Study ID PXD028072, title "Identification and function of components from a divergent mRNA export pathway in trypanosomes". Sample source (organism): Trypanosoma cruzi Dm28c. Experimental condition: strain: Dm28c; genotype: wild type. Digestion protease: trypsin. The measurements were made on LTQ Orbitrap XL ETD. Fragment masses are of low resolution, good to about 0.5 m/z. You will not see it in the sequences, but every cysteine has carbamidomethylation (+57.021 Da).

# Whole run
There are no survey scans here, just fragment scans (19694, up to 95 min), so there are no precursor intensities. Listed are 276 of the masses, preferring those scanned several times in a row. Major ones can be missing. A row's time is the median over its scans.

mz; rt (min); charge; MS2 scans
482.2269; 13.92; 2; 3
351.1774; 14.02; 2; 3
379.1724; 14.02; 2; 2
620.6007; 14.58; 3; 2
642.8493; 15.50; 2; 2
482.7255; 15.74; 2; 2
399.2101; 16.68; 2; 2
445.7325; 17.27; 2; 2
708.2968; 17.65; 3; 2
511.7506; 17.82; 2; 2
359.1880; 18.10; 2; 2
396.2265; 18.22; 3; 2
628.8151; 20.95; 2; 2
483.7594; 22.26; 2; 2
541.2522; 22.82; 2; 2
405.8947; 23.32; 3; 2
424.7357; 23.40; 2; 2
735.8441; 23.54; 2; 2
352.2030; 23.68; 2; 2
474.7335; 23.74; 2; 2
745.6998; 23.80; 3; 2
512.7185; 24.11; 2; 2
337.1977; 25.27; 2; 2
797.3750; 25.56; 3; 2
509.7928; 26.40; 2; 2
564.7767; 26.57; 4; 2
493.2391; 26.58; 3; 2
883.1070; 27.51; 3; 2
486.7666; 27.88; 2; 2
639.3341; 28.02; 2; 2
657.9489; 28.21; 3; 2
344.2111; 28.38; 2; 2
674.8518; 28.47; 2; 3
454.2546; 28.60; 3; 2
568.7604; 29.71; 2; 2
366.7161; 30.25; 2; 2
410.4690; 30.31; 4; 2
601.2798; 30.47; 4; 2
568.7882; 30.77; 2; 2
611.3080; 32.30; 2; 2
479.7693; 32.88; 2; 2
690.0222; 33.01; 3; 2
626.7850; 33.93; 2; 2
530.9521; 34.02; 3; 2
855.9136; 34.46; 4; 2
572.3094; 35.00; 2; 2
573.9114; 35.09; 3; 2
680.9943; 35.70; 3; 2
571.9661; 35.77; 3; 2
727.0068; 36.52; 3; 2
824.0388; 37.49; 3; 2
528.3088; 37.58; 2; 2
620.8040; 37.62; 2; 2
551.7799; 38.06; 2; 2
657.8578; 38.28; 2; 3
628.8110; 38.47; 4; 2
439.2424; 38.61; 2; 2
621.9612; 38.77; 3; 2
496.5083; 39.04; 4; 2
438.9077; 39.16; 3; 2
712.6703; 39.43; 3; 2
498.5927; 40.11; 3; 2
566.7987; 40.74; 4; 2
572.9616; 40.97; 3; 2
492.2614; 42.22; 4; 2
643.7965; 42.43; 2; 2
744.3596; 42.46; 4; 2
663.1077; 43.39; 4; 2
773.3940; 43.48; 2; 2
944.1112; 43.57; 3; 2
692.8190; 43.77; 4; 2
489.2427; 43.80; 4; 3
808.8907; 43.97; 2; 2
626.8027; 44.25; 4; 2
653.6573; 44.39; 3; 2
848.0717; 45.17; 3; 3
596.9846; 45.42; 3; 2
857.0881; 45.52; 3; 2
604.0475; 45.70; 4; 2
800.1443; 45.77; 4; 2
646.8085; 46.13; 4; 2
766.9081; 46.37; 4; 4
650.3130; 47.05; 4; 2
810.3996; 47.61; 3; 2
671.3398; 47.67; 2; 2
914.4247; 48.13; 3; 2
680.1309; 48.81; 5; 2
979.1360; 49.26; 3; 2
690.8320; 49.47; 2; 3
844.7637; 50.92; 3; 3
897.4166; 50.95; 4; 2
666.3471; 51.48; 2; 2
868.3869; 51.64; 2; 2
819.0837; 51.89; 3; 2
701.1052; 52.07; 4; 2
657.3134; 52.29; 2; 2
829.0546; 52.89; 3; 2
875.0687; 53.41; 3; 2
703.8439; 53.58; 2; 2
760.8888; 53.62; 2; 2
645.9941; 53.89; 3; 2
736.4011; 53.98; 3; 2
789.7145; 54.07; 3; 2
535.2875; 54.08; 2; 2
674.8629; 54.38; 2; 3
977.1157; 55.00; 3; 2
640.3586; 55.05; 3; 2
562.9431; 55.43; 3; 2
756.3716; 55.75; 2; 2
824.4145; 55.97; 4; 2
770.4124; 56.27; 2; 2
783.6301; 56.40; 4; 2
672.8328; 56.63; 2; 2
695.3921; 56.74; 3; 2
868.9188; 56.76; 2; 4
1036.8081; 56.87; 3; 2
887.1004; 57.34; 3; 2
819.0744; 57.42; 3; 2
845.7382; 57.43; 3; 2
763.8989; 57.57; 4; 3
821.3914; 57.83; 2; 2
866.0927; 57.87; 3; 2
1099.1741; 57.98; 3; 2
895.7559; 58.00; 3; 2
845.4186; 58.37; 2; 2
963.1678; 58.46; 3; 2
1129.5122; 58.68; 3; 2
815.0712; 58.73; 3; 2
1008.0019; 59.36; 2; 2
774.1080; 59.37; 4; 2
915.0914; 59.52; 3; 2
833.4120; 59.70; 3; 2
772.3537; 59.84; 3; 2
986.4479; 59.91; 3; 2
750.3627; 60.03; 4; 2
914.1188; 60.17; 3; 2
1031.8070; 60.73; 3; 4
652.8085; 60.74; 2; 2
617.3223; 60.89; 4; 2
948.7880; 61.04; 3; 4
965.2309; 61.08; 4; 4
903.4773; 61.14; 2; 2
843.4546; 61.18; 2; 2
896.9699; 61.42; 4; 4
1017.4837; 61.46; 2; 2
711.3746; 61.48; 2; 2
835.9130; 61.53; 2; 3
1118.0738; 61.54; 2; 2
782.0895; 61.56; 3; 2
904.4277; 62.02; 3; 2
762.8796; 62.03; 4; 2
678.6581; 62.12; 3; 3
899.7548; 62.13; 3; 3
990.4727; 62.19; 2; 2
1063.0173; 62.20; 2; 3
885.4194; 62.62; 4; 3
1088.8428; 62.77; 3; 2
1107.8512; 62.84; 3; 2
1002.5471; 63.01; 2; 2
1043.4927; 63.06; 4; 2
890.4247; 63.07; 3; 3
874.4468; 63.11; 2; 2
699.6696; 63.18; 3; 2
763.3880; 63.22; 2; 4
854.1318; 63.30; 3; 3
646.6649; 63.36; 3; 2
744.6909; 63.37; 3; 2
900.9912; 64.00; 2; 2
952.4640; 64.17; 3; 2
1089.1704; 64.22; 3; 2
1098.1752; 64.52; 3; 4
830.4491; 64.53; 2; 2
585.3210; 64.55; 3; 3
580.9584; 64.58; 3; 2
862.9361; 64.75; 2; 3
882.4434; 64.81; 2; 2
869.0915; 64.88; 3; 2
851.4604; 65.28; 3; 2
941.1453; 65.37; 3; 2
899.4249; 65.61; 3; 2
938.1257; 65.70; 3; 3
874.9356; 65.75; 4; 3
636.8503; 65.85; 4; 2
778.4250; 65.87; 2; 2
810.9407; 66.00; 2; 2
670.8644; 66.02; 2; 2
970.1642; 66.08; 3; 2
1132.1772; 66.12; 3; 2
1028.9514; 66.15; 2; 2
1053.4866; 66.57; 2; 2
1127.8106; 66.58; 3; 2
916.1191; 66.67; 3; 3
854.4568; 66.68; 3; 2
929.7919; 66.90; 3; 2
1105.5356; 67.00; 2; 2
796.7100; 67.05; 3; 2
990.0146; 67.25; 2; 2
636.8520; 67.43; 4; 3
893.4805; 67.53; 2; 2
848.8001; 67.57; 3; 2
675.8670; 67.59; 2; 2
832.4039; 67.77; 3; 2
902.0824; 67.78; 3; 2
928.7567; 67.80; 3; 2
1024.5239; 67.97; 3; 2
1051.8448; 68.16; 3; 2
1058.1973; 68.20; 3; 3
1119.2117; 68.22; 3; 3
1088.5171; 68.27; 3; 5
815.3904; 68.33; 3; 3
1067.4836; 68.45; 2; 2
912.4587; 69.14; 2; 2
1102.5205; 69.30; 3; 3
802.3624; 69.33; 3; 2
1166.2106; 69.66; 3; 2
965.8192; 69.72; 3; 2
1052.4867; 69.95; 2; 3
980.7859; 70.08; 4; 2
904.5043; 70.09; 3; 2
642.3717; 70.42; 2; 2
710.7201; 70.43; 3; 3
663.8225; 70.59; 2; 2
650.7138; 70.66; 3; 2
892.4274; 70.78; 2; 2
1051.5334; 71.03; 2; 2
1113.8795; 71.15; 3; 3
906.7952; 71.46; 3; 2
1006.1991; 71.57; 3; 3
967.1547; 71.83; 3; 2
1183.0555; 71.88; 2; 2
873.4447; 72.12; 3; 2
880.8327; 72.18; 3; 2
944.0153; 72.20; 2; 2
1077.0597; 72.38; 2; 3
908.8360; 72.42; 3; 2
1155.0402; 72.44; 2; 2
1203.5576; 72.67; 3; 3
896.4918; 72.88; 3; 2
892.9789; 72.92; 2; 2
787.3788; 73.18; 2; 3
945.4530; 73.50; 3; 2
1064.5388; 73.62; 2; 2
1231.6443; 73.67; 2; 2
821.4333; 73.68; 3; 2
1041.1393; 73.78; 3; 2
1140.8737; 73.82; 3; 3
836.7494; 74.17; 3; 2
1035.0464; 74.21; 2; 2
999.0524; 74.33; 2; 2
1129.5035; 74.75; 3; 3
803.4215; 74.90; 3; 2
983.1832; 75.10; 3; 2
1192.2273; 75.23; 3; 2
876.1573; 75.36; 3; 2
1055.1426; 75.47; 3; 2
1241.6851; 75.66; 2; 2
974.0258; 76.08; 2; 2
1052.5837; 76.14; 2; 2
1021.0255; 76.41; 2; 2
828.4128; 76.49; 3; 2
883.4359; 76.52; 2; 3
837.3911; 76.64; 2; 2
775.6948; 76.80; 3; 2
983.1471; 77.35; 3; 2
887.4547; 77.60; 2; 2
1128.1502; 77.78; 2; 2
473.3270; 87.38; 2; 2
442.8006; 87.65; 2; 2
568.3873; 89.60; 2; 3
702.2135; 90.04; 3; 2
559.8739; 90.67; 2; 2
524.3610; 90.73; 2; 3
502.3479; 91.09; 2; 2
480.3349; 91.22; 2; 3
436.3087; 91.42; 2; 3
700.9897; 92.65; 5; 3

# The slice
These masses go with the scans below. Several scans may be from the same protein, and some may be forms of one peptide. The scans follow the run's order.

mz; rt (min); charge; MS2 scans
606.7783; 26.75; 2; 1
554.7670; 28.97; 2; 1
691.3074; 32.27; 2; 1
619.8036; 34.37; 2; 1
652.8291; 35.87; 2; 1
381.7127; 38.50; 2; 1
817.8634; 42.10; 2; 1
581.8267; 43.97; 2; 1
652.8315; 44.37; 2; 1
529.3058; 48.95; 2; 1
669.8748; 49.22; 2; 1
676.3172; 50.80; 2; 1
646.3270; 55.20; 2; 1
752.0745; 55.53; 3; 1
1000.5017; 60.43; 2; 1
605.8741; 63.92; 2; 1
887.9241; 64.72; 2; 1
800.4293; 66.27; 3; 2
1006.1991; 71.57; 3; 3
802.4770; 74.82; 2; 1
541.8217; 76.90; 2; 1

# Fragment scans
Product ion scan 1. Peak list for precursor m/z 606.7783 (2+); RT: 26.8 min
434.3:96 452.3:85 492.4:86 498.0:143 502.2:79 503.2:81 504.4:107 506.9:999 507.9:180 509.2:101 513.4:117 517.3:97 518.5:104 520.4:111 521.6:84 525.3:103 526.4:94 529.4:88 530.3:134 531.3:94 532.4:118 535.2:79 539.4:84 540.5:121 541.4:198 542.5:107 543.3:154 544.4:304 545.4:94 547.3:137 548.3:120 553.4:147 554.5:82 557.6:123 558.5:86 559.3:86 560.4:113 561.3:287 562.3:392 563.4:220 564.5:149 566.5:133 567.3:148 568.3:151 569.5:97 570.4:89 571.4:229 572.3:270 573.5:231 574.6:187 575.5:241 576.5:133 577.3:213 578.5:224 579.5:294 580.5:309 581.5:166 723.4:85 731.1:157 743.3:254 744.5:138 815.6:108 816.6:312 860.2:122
Identified fragments: y11 2+ 506.9; b6-H2O 509.2; y5 530.3; b12 2+ 562.3; y8 743.3; y8 iso1 744.5
Candidates:
#1 EAPTAGGVHDTSA: fair

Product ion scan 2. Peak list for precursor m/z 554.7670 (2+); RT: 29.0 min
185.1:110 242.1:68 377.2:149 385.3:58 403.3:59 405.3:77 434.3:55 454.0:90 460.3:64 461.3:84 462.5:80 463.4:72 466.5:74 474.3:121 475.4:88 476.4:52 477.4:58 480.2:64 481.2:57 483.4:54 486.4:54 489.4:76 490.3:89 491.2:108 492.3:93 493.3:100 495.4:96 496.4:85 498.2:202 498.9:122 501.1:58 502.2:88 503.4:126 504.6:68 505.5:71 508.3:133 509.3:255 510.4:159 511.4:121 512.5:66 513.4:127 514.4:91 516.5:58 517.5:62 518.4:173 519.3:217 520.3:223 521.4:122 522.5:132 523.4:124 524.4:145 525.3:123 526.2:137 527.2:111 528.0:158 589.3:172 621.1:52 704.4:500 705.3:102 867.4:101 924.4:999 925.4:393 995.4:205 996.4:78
Identified fragments: b2 185.1; b3 242.1; a4 377.2; y3-H2O 385.3; y3 403.3; b4 405.3; y7 2+ 434.3; y4 474.3; b5-H2O 502.2; b5 520.3; y5 589.3; y6 704.4; y6 iso1 705.3; y7 867.4; y8 924.4; y8 iso1 925.4; y9 995.4; y9 iso1 996.4
Candidates:
#1 IAGYDDAQQK: firm

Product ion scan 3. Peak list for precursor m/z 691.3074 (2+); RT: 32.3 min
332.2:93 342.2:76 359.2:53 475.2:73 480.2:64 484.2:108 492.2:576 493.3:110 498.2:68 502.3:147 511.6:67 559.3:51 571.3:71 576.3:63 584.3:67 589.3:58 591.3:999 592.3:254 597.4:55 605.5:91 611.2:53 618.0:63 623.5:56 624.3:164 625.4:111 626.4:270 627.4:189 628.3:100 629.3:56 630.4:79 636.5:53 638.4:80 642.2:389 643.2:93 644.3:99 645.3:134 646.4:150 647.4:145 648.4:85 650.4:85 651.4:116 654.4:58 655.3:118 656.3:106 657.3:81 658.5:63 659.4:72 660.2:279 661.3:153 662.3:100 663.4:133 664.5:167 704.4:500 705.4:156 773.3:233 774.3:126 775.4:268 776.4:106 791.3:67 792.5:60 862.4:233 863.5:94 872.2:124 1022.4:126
Identified fragments: y3 or a3 332.2; b3-H2O 342.2; y4-NH3 475.2; y4 492.2; y4 iso1 493.3; y10 2+ 576.3; b5-H2O 589.3; y5 591.3; y5 iso1 592.3; b6-H2O 660.2; b6-H2O iso1 661.3; y6 704.4; y6 iso1 705.4; b7-H2O 773.3; b7-H2O iso1 774.3; y7 775.4; y7 iso1 776.4; b7 791.3; y8 862.4; y8 iso1 863.5; y9 1022.4
Candidates:
#1 ETECSAIVCNAK: firm

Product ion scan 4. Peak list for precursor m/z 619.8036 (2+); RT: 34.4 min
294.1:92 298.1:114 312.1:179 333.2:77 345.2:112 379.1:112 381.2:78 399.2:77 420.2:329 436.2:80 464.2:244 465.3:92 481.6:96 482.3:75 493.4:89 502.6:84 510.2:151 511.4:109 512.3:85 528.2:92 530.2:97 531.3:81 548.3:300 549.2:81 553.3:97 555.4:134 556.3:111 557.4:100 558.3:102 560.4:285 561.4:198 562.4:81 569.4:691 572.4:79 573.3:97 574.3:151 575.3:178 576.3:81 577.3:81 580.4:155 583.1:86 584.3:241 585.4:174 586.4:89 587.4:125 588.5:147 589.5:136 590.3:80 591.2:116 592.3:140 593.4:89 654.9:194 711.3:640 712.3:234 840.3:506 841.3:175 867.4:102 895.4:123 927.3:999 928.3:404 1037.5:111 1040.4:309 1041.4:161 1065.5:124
Identified fragments: b3-H2O 294.1; b3 312.1; y3 333.2; b4-H2O 381.2; b4 399.2; y4 420.2; y8 2+ 464.2; b5-H2O 510.2; b5 528.2; y5-H2O 530.2; y5 548.3; y5 iso1 549.2; y10 2+ 569.4; y6 711.3; y6 iso1 712.3; y7 840.3; y7 iso1 841.3; y8 927.3; y8 iso1 928.3; y9 1040.4; y9 iso1 1041.4
Candidates:
#1 TPLSEYQSGTR: firm

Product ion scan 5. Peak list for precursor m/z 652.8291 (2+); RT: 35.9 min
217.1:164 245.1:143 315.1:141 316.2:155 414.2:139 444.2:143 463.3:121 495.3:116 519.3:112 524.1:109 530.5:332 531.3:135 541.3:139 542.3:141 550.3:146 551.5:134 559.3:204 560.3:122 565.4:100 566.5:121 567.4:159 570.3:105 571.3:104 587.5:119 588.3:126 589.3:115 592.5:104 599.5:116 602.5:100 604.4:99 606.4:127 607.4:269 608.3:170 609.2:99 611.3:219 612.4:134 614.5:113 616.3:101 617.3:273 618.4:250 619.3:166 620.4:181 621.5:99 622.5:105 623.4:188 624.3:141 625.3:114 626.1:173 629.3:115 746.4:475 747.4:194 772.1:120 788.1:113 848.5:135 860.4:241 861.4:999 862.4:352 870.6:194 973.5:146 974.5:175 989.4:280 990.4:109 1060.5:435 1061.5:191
Identified fragments: a2 or y2-NH3 217.1; b2 245.1; b3 316.2; b4 444.2; y5 463.3; y10 2+ 495.3; y11 2+ 530.5; b5-H2O 541.3; y6 550.3; b5 559.3; y12 2+ 587.5; y7-H2O 629.3; y8 746.4; y8 iso1 747.4; y9 861.4; y9 iso1 862.4; y10 989.4; y10 iso1 990.4; y11 1060.5; y11 iso1 1061.5
Candidates:
#1 MLAQDVPSTGASK: firm

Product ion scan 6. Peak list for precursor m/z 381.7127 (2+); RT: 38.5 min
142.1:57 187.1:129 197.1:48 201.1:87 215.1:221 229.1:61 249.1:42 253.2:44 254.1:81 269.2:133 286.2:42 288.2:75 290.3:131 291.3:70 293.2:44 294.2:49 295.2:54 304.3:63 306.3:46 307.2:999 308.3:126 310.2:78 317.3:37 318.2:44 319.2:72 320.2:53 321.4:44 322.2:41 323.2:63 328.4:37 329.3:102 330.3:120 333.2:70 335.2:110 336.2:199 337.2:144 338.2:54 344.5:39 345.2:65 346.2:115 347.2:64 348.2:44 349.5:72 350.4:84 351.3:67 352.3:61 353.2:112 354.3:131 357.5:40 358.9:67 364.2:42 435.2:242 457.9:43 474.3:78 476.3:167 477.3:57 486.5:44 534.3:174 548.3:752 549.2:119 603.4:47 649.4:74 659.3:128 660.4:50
Identified fragments: none
Candidates: unassigned

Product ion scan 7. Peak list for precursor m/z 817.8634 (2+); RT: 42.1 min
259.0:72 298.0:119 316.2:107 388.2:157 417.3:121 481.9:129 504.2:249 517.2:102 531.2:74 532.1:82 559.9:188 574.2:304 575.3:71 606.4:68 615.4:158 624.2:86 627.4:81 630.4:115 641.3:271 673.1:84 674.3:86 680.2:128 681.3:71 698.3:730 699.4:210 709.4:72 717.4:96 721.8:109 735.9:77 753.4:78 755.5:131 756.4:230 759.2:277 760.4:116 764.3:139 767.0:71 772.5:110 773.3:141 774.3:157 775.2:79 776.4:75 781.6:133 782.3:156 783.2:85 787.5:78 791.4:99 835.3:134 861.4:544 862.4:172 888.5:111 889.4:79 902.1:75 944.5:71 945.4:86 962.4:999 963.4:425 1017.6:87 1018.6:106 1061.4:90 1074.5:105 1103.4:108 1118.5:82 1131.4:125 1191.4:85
Identified fragments: b2 259.0; b3 388.2; y4 417.3; y9 2+ 481.9; y5 504.2; b4 517.2; y10 2+ 531.2; y11 2+ 559.9; b5 574.2; b5 iso1 575.3; y12 2+ or y6-NH3 624.2; y6 641.3; y7 698.3; y7 iso1 699.4; y14-H2O 2+ 753.4; b7-H2O 756.4; b7 774.3; b7 iso1 775.2; y8 861.4; y8 iso1 862.4; y9-H2O 944.5; y9-NH3 945.4; y9 962.4; y9 iso1 963.4; y10 1061.4; a10 1103.4; y11 1118.5; b10 1131.4
Candidates:
#1 [Gln->pyro-Glu]-QFEEGVTYGHSGNAR: firm

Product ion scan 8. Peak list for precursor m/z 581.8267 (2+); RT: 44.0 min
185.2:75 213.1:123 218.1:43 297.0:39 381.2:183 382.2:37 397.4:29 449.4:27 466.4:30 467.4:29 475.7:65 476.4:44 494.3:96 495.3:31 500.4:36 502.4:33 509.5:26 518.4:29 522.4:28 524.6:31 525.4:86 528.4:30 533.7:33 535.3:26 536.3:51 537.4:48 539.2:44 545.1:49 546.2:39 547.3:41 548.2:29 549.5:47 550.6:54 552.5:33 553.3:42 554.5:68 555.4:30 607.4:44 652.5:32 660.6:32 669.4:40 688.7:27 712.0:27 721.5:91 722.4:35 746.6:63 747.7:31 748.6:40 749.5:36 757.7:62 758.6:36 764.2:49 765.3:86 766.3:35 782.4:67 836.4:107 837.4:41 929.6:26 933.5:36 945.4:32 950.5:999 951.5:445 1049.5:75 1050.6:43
Identified fragments: a2 185.2; b2 213.1; y2 218.1; y3 381.2; y3 iso1 382.2; y4 494.3; y4 iso1 495.3; y9 2+ 525.4; b5-NH3 539.2; y5 607.4; b6 669.4; y6 721.5; y6 iso1 722.4; b7-NH3 765.3; b7-NH3 iso1 766.3; b7 782.4; y7 836.4; y7 iso1 837.4; y8-NH3 933.5; y8 950.5; y8 iso1 951.5; y9 1049.5; y9 iso1 1050.6
Candidates:
#1 IVNDNLLYAK: firm

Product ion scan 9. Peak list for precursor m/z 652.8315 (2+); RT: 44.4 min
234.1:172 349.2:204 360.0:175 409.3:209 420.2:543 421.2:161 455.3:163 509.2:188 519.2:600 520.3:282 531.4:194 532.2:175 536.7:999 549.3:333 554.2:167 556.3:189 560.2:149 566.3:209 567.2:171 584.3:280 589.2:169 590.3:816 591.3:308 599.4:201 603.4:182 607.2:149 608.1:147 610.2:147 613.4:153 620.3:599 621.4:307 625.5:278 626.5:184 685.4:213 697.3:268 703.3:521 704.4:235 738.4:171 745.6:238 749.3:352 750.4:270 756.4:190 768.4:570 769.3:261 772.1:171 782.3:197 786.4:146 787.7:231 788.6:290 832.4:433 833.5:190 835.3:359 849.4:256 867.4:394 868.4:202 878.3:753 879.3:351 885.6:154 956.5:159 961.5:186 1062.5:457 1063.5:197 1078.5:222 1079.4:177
Identified fragments: y2 234.1; y3 349.2; y4 420.2; y4 iso1 421.2; b4-H2O 455.3; y5 519.2; y5 iso1 520.3; b5-H2O 584.3; y6 590.3; y6 iso1 591.3; y7-H2O 685.4; b6-H2O 697.3; y7 703.3; y7 iso1 704.4; b7 786.4; y8 832.4; y8 iso1 833.5; b8-H2O 867.4; b8-H2O iso1 868.4; b8 885.6; b9 956.5; y9 961.5; y10 1062.5; y10 iso1 1063.5
Candidates:
#1 EITEELAVADSK: firm

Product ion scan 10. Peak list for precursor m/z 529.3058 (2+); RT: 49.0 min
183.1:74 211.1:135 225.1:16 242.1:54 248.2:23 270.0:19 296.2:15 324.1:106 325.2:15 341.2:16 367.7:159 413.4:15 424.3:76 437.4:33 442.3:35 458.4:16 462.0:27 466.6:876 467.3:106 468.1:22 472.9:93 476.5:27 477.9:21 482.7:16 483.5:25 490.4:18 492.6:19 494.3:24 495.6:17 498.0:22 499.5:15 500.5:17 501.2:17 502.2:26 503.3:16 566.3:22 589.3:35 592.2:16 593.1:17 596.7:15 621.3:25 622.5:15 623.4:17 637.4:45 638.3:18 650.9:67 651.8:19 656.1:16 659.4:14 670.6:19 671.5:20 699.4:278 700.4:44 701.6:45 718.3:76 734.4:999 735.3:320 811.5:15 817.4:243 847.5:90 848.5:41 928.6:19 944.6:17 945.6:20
Identified fragments: a2 183.1; b2 211.1; b3 324.1; y6 2+ 367.7; y7 2+ 424.3; y3 437.4; y8 2+ 472.9; y4 566.3; b6 621.3; y5 637.4; y5 iso1 638.3; y6 734.4; y6 iso1 735.3; y7 847.5; y7 iso1 848.5
Candidates:
#1 LPIPAEYVR: firm

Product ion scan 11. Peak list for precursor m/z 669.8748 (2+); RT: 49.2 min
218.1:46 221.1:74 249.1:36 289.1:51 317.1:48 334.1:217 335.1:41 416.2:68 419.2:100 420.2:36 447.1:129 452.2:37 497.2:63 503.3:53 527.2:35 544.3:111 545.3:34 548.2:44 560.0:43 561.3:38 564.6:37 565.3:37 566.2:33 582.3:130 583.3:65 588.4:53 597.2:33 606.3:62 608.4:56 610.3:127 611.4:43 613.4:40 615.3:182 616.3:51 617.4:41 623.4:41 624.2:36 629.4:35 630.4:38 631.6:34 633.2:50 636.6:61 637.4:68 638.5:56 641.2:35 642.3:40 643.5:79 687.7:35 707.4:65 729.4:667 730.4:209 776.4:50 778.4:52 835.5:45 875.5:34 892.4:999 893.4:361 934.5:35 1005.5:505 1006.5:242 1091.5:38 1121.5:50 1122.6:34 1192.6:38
Identified fragments: y2 218.1; b2 221.1; y3 317.1; b3 334.1; y4 416.2; a4 419.2; b4 447.1; y5-NH3 527.2; y5 544.3; y5 iso1 545.3; a5 582.3; b5 610.3; b5 iso1 611.4; y6 615.3; y6 iso1 616.3; y7 729.4; y7 iso1 730.4; b7-NH3 778.4; y8-NH3 875.5; y8 892.4; y8 iso1 893.4; y9 1005.5; y9 iso1 1006.5; b10 1121.5; b10 iso1 1122.6; b11 1192.6
Candidates:
#1 YGILYNAQVVAK: firm

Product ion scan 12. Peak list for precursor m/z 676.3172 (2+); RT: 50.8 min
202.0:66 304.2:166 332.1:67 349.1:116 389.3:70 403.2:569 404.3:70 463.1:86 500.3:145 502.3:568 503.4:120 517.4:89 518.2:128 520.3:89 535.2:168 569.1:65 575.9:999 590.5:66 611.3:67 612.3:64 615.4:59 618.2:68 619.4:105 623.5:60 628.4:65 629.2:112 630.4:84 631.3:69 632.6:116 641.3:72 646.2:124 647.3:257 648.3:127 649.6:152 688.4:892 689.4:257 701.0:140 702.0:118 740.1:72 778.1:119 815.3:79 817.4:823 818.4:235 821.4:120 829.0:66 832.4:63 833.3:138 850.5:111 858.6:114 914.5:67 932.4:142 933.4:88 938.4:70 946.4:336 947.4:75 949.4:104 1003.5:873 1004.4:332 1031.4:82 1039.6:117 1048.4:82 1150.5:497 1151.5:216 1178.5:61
Identified fragments: b2 202.0; y2 304.2; b3-NH3 332.1; b3 349.1; b4-NH3 389.3; y3 403.2; y3 iso1 404.3; y4 502.3; y4 iso1 503.4; b5-NH3 518.2; b5 535.2; y9 2+ 575.9; b6-H2O 646.2; b6-NH3 647.3; b6-NH3 iso1 648.3; y5 688.4; y5 iso1 689.4; y6 817.4; y6 iso1 818.4; b7-H2O 832.4; b7-NH3 833.3; b7 850.5; b8-NH3 932.4; b8-NH3 iso1 933.4; y7 946.4; y7 iso1 947.4; b8 949.4; y8 1003.5; y8 iso1 1004.4; b9-NH3 1031.4; b9 1048.4; y9 1150.5; y9 iso1 1151.5
Candidates:
#1 SNFGEEWVVER: firm

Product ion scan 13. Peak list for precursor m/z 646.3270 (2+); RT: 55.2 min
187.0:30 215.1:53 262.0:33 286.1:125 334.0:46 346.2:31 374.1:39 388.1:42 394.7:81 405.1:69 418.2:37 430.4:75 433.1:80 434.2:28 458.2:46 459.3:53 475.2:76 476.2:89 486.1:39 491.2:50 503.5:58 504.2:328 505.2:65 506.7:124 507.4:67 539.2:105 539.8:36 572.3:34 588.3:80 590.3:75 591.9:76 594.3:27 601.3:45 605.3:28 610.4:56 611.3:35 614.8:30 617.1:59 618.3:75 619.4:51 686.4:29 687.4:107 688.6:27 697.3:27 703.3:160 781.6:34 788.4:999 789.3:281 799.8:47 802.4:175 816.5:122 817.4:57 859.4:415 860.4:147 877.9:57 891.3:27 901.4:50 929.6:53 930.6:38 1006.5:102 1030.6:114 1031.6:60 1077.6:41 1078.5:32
Identified fragments: a2 187.0; b2 215.1; b3 286.1; y6 2+ 346.2; y7 2+ 394.7; a4 405.1; y4 418.2; b4 433.1; b4 iso1 434.2; a5 476.2; b5-H2O 486.1; b5 504.2; b5 iso1 505.2; y10 2+ 539.2; b6 601.3; y7 788.4; y7 iso1 789.3; y8 859.4; y8 iso1 860.4; y9 1006.5; y10 1077.6; y10 iso1 1078.5
Candidates:
#1 DVAFAPLCAATR: firm

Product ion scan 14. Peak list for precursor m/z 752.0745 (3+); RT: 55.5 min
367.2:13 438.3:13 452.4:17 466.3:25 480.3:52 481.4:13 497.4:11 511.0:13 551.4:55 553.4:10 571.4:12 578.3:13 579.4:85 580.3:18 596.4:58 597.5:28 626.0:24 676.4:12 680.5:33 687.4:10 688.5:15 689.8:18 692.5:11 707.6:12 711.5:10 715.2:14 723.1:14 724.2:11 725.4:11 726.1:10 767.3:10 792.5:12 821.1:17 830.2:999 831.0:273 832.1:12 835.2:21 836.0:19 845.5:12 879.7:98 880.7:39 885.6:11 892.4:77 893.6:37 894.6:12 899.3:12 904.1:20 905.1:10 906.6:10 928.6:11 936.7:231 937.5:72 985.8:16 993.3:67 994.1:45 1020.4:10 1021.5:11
Identified fragments: b5-NH3 480.3; b5-NH3 iso1 481.4; b6-NH3 579.4; b6-NH3 iso1 580.3; b6 596.4; b6 iso1 597.5; y11 2+ 626.0; y6 680.5; y15 2+ 830.2; y16 2+ 879.7; y8 892.4; y8 iso1 893.6; y17 2+ 936.7; y18 2+ 993.3
Candidates:
#1 LGVLNVPVPDTEKPDASAIYR: good

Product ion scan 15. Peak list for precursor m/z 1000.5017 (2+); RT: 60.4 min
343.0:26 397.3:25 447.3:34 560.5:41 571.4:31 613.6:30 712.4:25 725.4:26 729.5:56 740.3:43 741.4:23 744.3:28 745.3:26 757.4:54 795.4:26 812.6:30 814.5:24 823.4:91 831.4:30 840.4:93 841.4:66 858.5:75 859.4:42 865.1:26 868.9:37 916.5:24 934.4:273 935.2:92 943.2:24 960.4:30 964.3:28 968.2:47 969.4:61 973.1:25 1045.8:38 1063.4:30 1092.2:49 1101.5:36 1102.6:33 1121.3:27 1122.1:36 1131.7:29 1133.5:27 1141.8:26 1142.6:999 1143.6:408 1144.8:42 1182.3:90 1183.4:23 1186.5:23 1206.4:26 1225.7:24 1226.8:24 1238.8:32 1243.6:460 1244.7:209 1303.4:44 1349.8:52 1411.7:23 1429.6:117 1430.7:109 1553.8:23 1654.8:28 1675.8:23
Identified fragments: y5 447.3; y6 560.5; b5 571.4; a6 729.5; b6-NH3 740.3; b6-NH3 iso1 741.4; b6 757.4; b7-H2O 840.4; b7 858.5; b7 iso1 859.4; y9 916.5; y11 1142.6; y11 iso1 1143.6; y12-H2O 1225.7; y12-NH3 1226.8; y12 1243.6; y12 iso1 1244.7; y13-H2O 1411.7; y13 1429.6; y13 iso1 1430.7; b13 1553.8; b14 1654.8
Candidates:
#1 VLNDEWTPENEILTAAGK: good

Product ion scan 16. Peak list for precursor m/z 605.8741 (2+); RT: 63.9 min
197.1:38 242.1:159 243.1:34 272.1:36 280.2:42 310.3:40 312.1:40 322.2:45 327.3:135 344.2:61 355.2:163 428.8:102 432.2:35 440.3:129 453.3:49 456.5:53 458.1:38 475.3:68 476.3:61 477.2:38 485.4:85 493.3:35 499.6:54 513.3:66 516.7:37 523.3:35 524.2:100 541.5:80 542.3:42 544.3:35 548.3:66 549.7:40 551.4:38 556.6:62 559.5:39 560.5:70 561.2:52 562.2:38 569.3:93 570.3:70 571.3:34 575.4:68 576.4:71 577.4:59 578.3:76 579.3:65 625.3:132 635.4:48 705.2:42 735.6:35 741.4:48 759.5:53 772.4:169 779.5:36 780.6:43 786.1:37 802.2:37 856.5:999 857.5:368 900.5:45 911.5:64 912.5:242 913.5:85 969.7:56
Identified fragments: b3 242.1; a4 327.3; b4 355.2; y8 2+ 428.8; y9 2+ 485.4; b6 523.3; y5 575.4; b8 735.6; y7-H2O 741.4; y7 759.5; y8 856.5; y8 iso1 857.5; y9 969.7
Candidates:
#1 GALLPALVELSK: firm

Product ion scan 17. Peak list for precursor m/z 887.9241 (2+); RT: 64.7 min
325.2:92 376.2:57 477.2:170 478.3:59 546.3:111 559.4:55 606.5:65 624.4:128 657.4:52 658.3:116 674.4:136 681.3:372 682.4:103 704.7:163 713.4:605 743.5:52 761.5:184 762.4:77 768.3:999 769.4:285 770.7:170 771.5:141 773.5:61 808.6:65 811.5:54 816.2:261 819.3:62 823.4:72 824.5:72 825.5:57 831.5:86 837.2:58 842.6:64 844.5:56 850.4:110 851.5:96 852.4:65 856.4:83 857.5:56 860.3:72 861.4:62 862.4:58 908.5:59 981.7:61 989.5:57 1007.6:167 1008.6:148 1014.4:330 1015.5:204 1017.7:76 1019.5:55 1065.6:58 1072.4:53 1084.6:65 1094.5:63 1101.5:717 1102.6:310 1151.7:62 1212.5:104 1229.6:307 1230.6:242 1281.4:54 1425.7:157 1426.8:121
Identified fragments: y3 376.2; y4 477.2; y4 iso1 478.3; b5 546.3; y5 624.4; b6-NH3 657.4; b6 674.4; y6 681.3; y6 iso1 682.4; y13 2+ 713.4; b7 761.5; b7 iso1 762.4; y7 768.3; y7 iso1 769.4; y8-NH3 850.4; b8 908.5; b9-H2O 989.5; b9 1007.6; y9 1014.4; y9 iso1 1015.5; b10 1094.5; y10 1101.5; y10 iso1 1102.6; b11 1151.7; y11-NH3 1212.5; y11 1229.6; y11 iso1 1230.6; y13 1425.7; y13 iso1 1426.8
Candidates:
#1 YADPVQSFVSGFTSNR: firm

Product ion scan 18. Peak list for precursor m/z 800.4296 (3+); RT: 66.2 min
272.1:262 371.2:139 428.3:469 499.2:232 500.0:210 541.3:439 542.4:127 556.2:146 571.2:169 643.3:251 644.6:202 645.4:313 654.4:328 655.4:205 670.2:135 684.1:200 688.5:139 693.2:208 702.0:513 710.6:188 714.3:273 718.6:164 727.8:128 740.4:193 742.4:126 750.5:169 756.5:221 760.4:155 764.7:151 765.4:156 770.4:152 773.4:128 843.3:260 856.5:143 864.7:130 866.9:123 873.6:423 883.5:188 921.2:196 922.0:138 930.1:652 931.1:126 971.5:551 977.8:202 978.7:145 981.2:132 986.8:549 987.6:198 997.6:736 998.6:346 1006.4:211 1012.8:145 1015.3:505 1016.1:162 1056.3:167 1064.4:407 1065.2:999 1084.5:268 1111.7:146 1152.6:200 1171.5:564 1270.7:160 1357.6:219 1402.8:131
Identified fragments: y2 272.1; y3 371.2; y4 428.3; y5 541.3; y5 iso1 542.4; b11 2+ 571.2; b12 2+ 644.6; y6 654.4; b13 2+ 702.0; b14 2+ 750.5; b8 770.4; b16 2+ 873.6; b9 or y8-NH3 883.5; b17 2+ 930.1; b18 2+ 986.8; y9 997.6; y9 iso1 998.6; b19 2+ 1015.3; b20 2+ 1064.4; y10 1111.7; b13 1402.8
Candidates:
#1 ATARPTGDLEEFNPVFIIGVPR: firm

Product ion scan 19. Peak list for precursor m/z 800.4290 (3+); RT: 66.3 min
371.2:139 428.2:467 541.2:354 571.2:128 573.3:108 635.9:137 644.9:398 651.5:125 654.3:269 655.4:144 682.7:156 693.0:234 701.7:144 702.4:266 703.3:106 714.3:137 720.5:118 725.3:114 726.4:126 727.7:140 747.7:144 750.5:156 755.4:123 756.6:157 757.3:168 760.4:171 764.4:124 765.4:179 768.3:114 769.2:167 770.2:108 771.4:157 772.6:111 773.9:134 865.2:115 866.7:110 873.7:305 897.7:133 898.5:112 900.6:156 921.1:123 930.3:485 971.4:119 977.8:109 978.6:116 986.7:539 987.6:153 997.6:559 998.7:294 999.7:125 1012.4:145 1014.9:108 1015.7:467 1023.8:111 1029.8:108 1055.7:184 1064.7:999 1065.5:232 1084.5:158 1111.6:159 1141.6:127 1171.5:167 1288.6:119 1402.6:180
Same precursor as scan 18 and at about the same time. The peaks in common include that scan's b19 2+, b20 2+, y3, y4, y5, y6, y9 and y10.
Identified fragments: y3 371.2; y4 428.2; y5 541.2; b11 2+ 571.2; b12-H2O 2+ 635.9; b12 2+ 644.9; y6 654.3; b13-H2O 2+ 693.0; b14 2+ 750.5; b16 2+ 873.7; y8 900.6; b17 2+ 930.3; b18 2+ 986.7; y9 997.6; y9 iso1 998.7; b10 1012.4; b19 2+ 1014.9; b20-H2O 2+ 1055.7; b20 2+ 1064.7; y10 1111.6; b11 1141.6; b12 1288.6; b13 1402.6
Candidates:
#1 ATARPTGDLEEFNPVFIIGVPR: firm

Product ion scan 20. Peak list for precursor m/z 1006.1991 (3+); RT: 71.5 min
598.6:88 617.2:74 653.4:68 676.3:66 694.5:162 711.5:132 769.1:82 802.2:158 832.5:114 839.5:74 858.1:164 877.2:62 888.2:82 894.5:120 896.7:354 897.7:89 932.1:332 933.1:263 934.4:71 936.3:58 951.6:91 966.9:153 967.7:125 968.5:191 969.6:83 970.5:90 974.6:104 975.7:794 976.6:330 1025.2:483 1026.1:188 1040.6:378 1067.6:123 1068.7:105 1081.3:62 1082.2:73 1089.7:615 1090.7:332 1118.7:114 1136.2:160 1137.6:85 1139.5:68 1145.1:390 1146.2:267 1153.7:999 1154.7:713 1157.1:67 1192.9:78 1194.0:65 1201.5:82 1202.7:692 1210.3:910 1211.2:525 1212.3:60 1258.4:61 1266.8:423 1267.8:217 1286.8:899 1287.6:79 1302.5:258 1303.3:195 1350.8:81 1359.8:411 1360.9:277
Identified fragments: y5 653.4; b7-NH3 694.5; b7 or y13 2+ 711.5; b8 839.5; y8 894.5; y16 2+ 896.7; y17 2+ 932.1; b9-NH3 951.6; b9 968.5; b9 iso1 969.6; b18 2+ 970.5; y18 2+ 975.7; y19 2+ 1025.2; b10 1067.6; b10 iso1 1068.7; y20 2+ 1089.7; b11-NH3 1137.6; y21 2+ 1153.7; y22 2+ 1210.3; y23 2+ 1266.8; y24 2+ 1302.5; y25 2+ 1359.8
Candidates:
#1 ANIDALLQEVSAEQLNQTALGLAHNLNR: good

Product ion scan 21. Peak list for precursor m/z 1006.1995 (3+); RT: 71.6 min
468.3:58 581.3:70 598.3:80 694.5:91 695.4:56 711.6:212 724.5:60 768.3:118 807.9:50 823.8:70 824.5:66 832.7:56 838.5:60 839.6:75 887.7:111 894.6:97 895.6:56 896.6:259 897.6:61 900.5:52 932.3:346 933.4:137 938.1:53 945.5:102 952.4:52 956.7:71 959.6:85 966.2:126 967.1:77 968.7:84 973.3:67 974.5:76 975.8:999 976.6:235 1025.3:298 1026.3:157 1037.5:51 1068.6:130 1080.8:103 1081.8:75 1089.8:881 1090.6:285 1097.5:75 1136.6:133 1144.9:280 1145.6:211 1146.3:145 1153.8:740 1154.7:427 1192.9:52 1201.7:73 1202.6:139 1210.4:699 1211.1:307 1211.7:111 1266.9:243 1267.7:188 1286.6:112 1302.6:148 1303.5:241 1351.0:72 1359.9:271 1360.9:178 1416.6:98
Same precursor as scan 20 and at about the same time. Shared peaks include that scan's y18 2+, y19 2+, y20 2+, y21 2+, y22 2+, y23 2+, y24 2+ and y25 2+.
Identified fragments: b5-NH3 468.3; b6-NH3 581.3; b6 598.3; y13 2+ or b7 711.6; y6 724.5; y14 2+ 768.3; b8 839.6; y16-H2O 2+ 887.7; y8 894.6; y8 iso1 895.6; y16 2+ 896.6; y17 2+ 932.3; y18 2+ 975.8; y19 2+ 1025.3; y20-H2O 2+ 1080.8; y20 2+ 1089.8; b11-H2O 1136.6; y21 2+ 1153.8; y22 2+ 1210.4; y23 2+ 1266.9; y24 2+ 1302.6; y25 2+ 1359.9; y26 2+ 1416.6
Candidates:
#1 ANIDALLQEVSAEQLNQTALGLAHNLNR: firm

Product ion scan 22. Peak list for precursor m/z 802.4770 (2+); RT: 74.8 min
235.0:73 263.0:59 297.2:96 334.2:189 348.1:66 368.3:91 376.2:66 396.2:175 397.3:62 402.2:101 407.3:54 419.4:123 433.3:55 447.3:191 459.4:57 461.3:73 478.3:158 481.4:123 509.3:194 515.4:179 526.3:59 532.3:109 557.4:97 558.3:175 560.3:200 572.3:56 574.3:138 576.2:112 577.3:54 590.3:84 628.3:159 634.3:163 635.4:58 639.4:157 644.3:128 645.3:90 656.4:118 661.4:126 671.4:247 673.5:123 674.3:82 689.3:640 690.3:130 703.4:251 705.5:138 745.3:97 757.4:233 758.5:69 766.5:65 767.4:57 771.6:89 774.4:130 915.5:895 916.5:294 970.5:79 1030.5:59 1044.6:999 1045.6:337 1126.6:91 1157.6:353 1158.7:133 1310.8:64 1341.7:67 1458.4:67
Identified fragments: a2 235.0; b2 263.0; b3 334.2; y8 2+ 402.2; y3 407.3; b4 447.3; y4-NH3 461.3; y4 478.3; a5 532.3; b5 560.3; y5 577.3; y6 634.3; y6 iso1 635.4; a6 661.4; b6-H2O 671.4; b6 689.3; b6 iso1 690.3; y7 705.5; a7 774.4; y9 915.5; y9 iso1 916.5; b9 970.5; y10 1044.6; y10 iso1 1045.6; b11 1126.6; y11 1157.6; y11 iso1 1158.7; b13 1310.8; y13 1341.7
Candidates:
#1 VYALLELPAGVALFK: firm

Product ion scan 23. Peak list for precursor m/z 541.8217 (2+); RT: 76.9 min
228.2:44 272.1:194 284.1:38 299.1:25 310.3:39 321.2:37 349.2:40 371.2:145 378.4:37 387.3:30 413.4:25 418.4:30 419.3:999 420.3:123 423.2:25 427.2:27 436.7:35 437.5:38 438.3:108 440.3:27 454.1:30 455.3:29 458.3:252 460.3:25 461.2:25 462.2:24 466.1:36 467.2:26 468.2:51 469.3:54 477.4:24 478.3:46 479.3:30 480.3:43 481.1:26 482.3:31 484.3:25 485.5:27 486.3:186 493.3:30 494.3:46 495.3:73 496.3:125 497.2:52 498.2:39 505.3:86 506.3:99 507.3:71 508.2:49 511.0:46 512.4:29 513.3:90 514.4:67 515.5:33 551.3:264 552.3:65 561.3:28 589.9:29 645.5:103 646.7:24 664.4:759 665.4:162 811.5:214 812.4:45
Identified fragments: y2 272.1; b3 310.3; y3 419.3; y3 iso1 420.3; b4 438.3; y8 2+ 486.3; b5 551.3; b5 iso1 552.3; y5 645.5; b6 664.4; b6 iso1 665.4; b7 811.5; b7 iso1 812.4
Candidates:
#1 [Gln->pyro-Glu]-QVVQLLFPR: firm

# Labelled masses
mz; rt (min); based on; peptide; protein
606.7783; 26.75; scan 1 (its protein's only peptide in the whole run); EAPTAGGVHDTSA (uncertain); RING-type E3 ubiquitin transferase (V5D8I1), if the peptide is right (rests on one peptide)
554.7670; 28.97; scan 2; IAGYDDAQQK; Fatty acyl CoA synthetase 2 (V5AX22)
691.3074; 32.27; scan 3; ETECSAIVCNAK; Fatty acyl CoA synthetase 2 (V5AX22)
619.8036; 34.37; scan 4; TPLSEYQSGTR; Protein transport protein Sec13 (V5BBN7)
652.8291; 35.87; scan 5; MLAQDVPSTGASK; Nucleoside diphosphate kinase (V5DBS4)
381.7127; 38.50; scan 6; unlabelled; -
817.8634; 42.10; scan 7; [Gln->pyro-Glu]-QFEEGVTYGHSGNAR; Nucleolar protein (V5BK67)
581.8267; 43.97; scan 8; IVNDNLLYAK; Nucleolar protein (V5BK67)
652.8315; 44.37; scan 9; EITEELAVADSK; Nucleolar protein (V5BK67)
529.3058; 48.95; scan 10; LPIPAEYVR; Uncharacterized protein (V5BI27)
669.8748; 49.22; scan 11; YGILYNAQVVAK; Nucleolar protein (V5BK67)
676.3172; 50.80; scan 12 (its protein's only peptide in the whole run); SNFGEEWVVER; Putative retrotransposon hot spot (RHS) protein (A0A2V2VEN5) (rests on one peptide)
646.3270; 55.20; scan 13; DVAFAPLCAATR; Protein transport protein Sec13 (V5BBN7)
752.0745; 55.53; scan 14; LGVLNVPVPDTEKPDASAIYR; Fatty acyl CoA synthetase 2 (V5AX22)
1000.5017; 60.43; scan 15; VLNDEWTPENEILTAAGK; Fatty acyl CoA synthetase 2 (V5AX22)
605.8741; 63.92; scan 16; GALLPALVELSK; Nucleoside diphosphate kinase (V5DBS4)
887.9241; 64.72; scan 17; YADPVQSFVSGFTSNR; Uncharacterized protein (V5BI27)
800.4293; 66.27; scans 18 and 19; ATARPTGDLEEFNPVFIIGVPR; Fatty acyl CoA synthetase 2 (V5AX22)
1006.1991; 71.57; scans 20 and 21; ANIDALLQEVSAEQLNQTALGLAHNLNR; Nucleolar protein (V5BK67)
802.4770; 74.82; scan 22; VYALLELPAGVALFK; Nucleolar protein (V5BK67)
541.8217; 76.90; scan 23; [Gln->pyro-Glu]-QVVQLLFPR; Nucleoside diphosphate kinase (V5DBS4)

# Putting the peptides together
- Scans 2, 3, 14, 15, 18 and 19: 5 peptides of Fatty acyl CoA synthetase 2 (TCDM_06209, V5AX22). These scans cover residues 29-59, 192-203, 350-371 and 663-680 of its 701 residues.
- Scans 4 and 13: 2 peptides of Protein transport protein Sec13 (TCDM_00420, V5BBN7). These scans cover residues 256-267 and 366-376 of its 376 residues.
- Scans 5, 16 and 23: 3 peptides of Nucleoside diphosphate kinase (TCDM_06919, V5DBS4). These scans cover residues 184-205 and 214-225 of its 259 residues.
- Scans 7, 8, 9, 11, 20, 21 and 22: 6 peptides of Nucleolar protein (TCDM_03142, V5BK67). These scans cover residues 2-16, 64-75, 103-130, 179-188, 320-331 and 378-392 of its 434 residues.
- Scans 10 and 17: 2 peptides of Uncharacterized protein (TCDM_05728, V5BI27). These scans cover residues 33-41 and 91-106 of its 192 residues.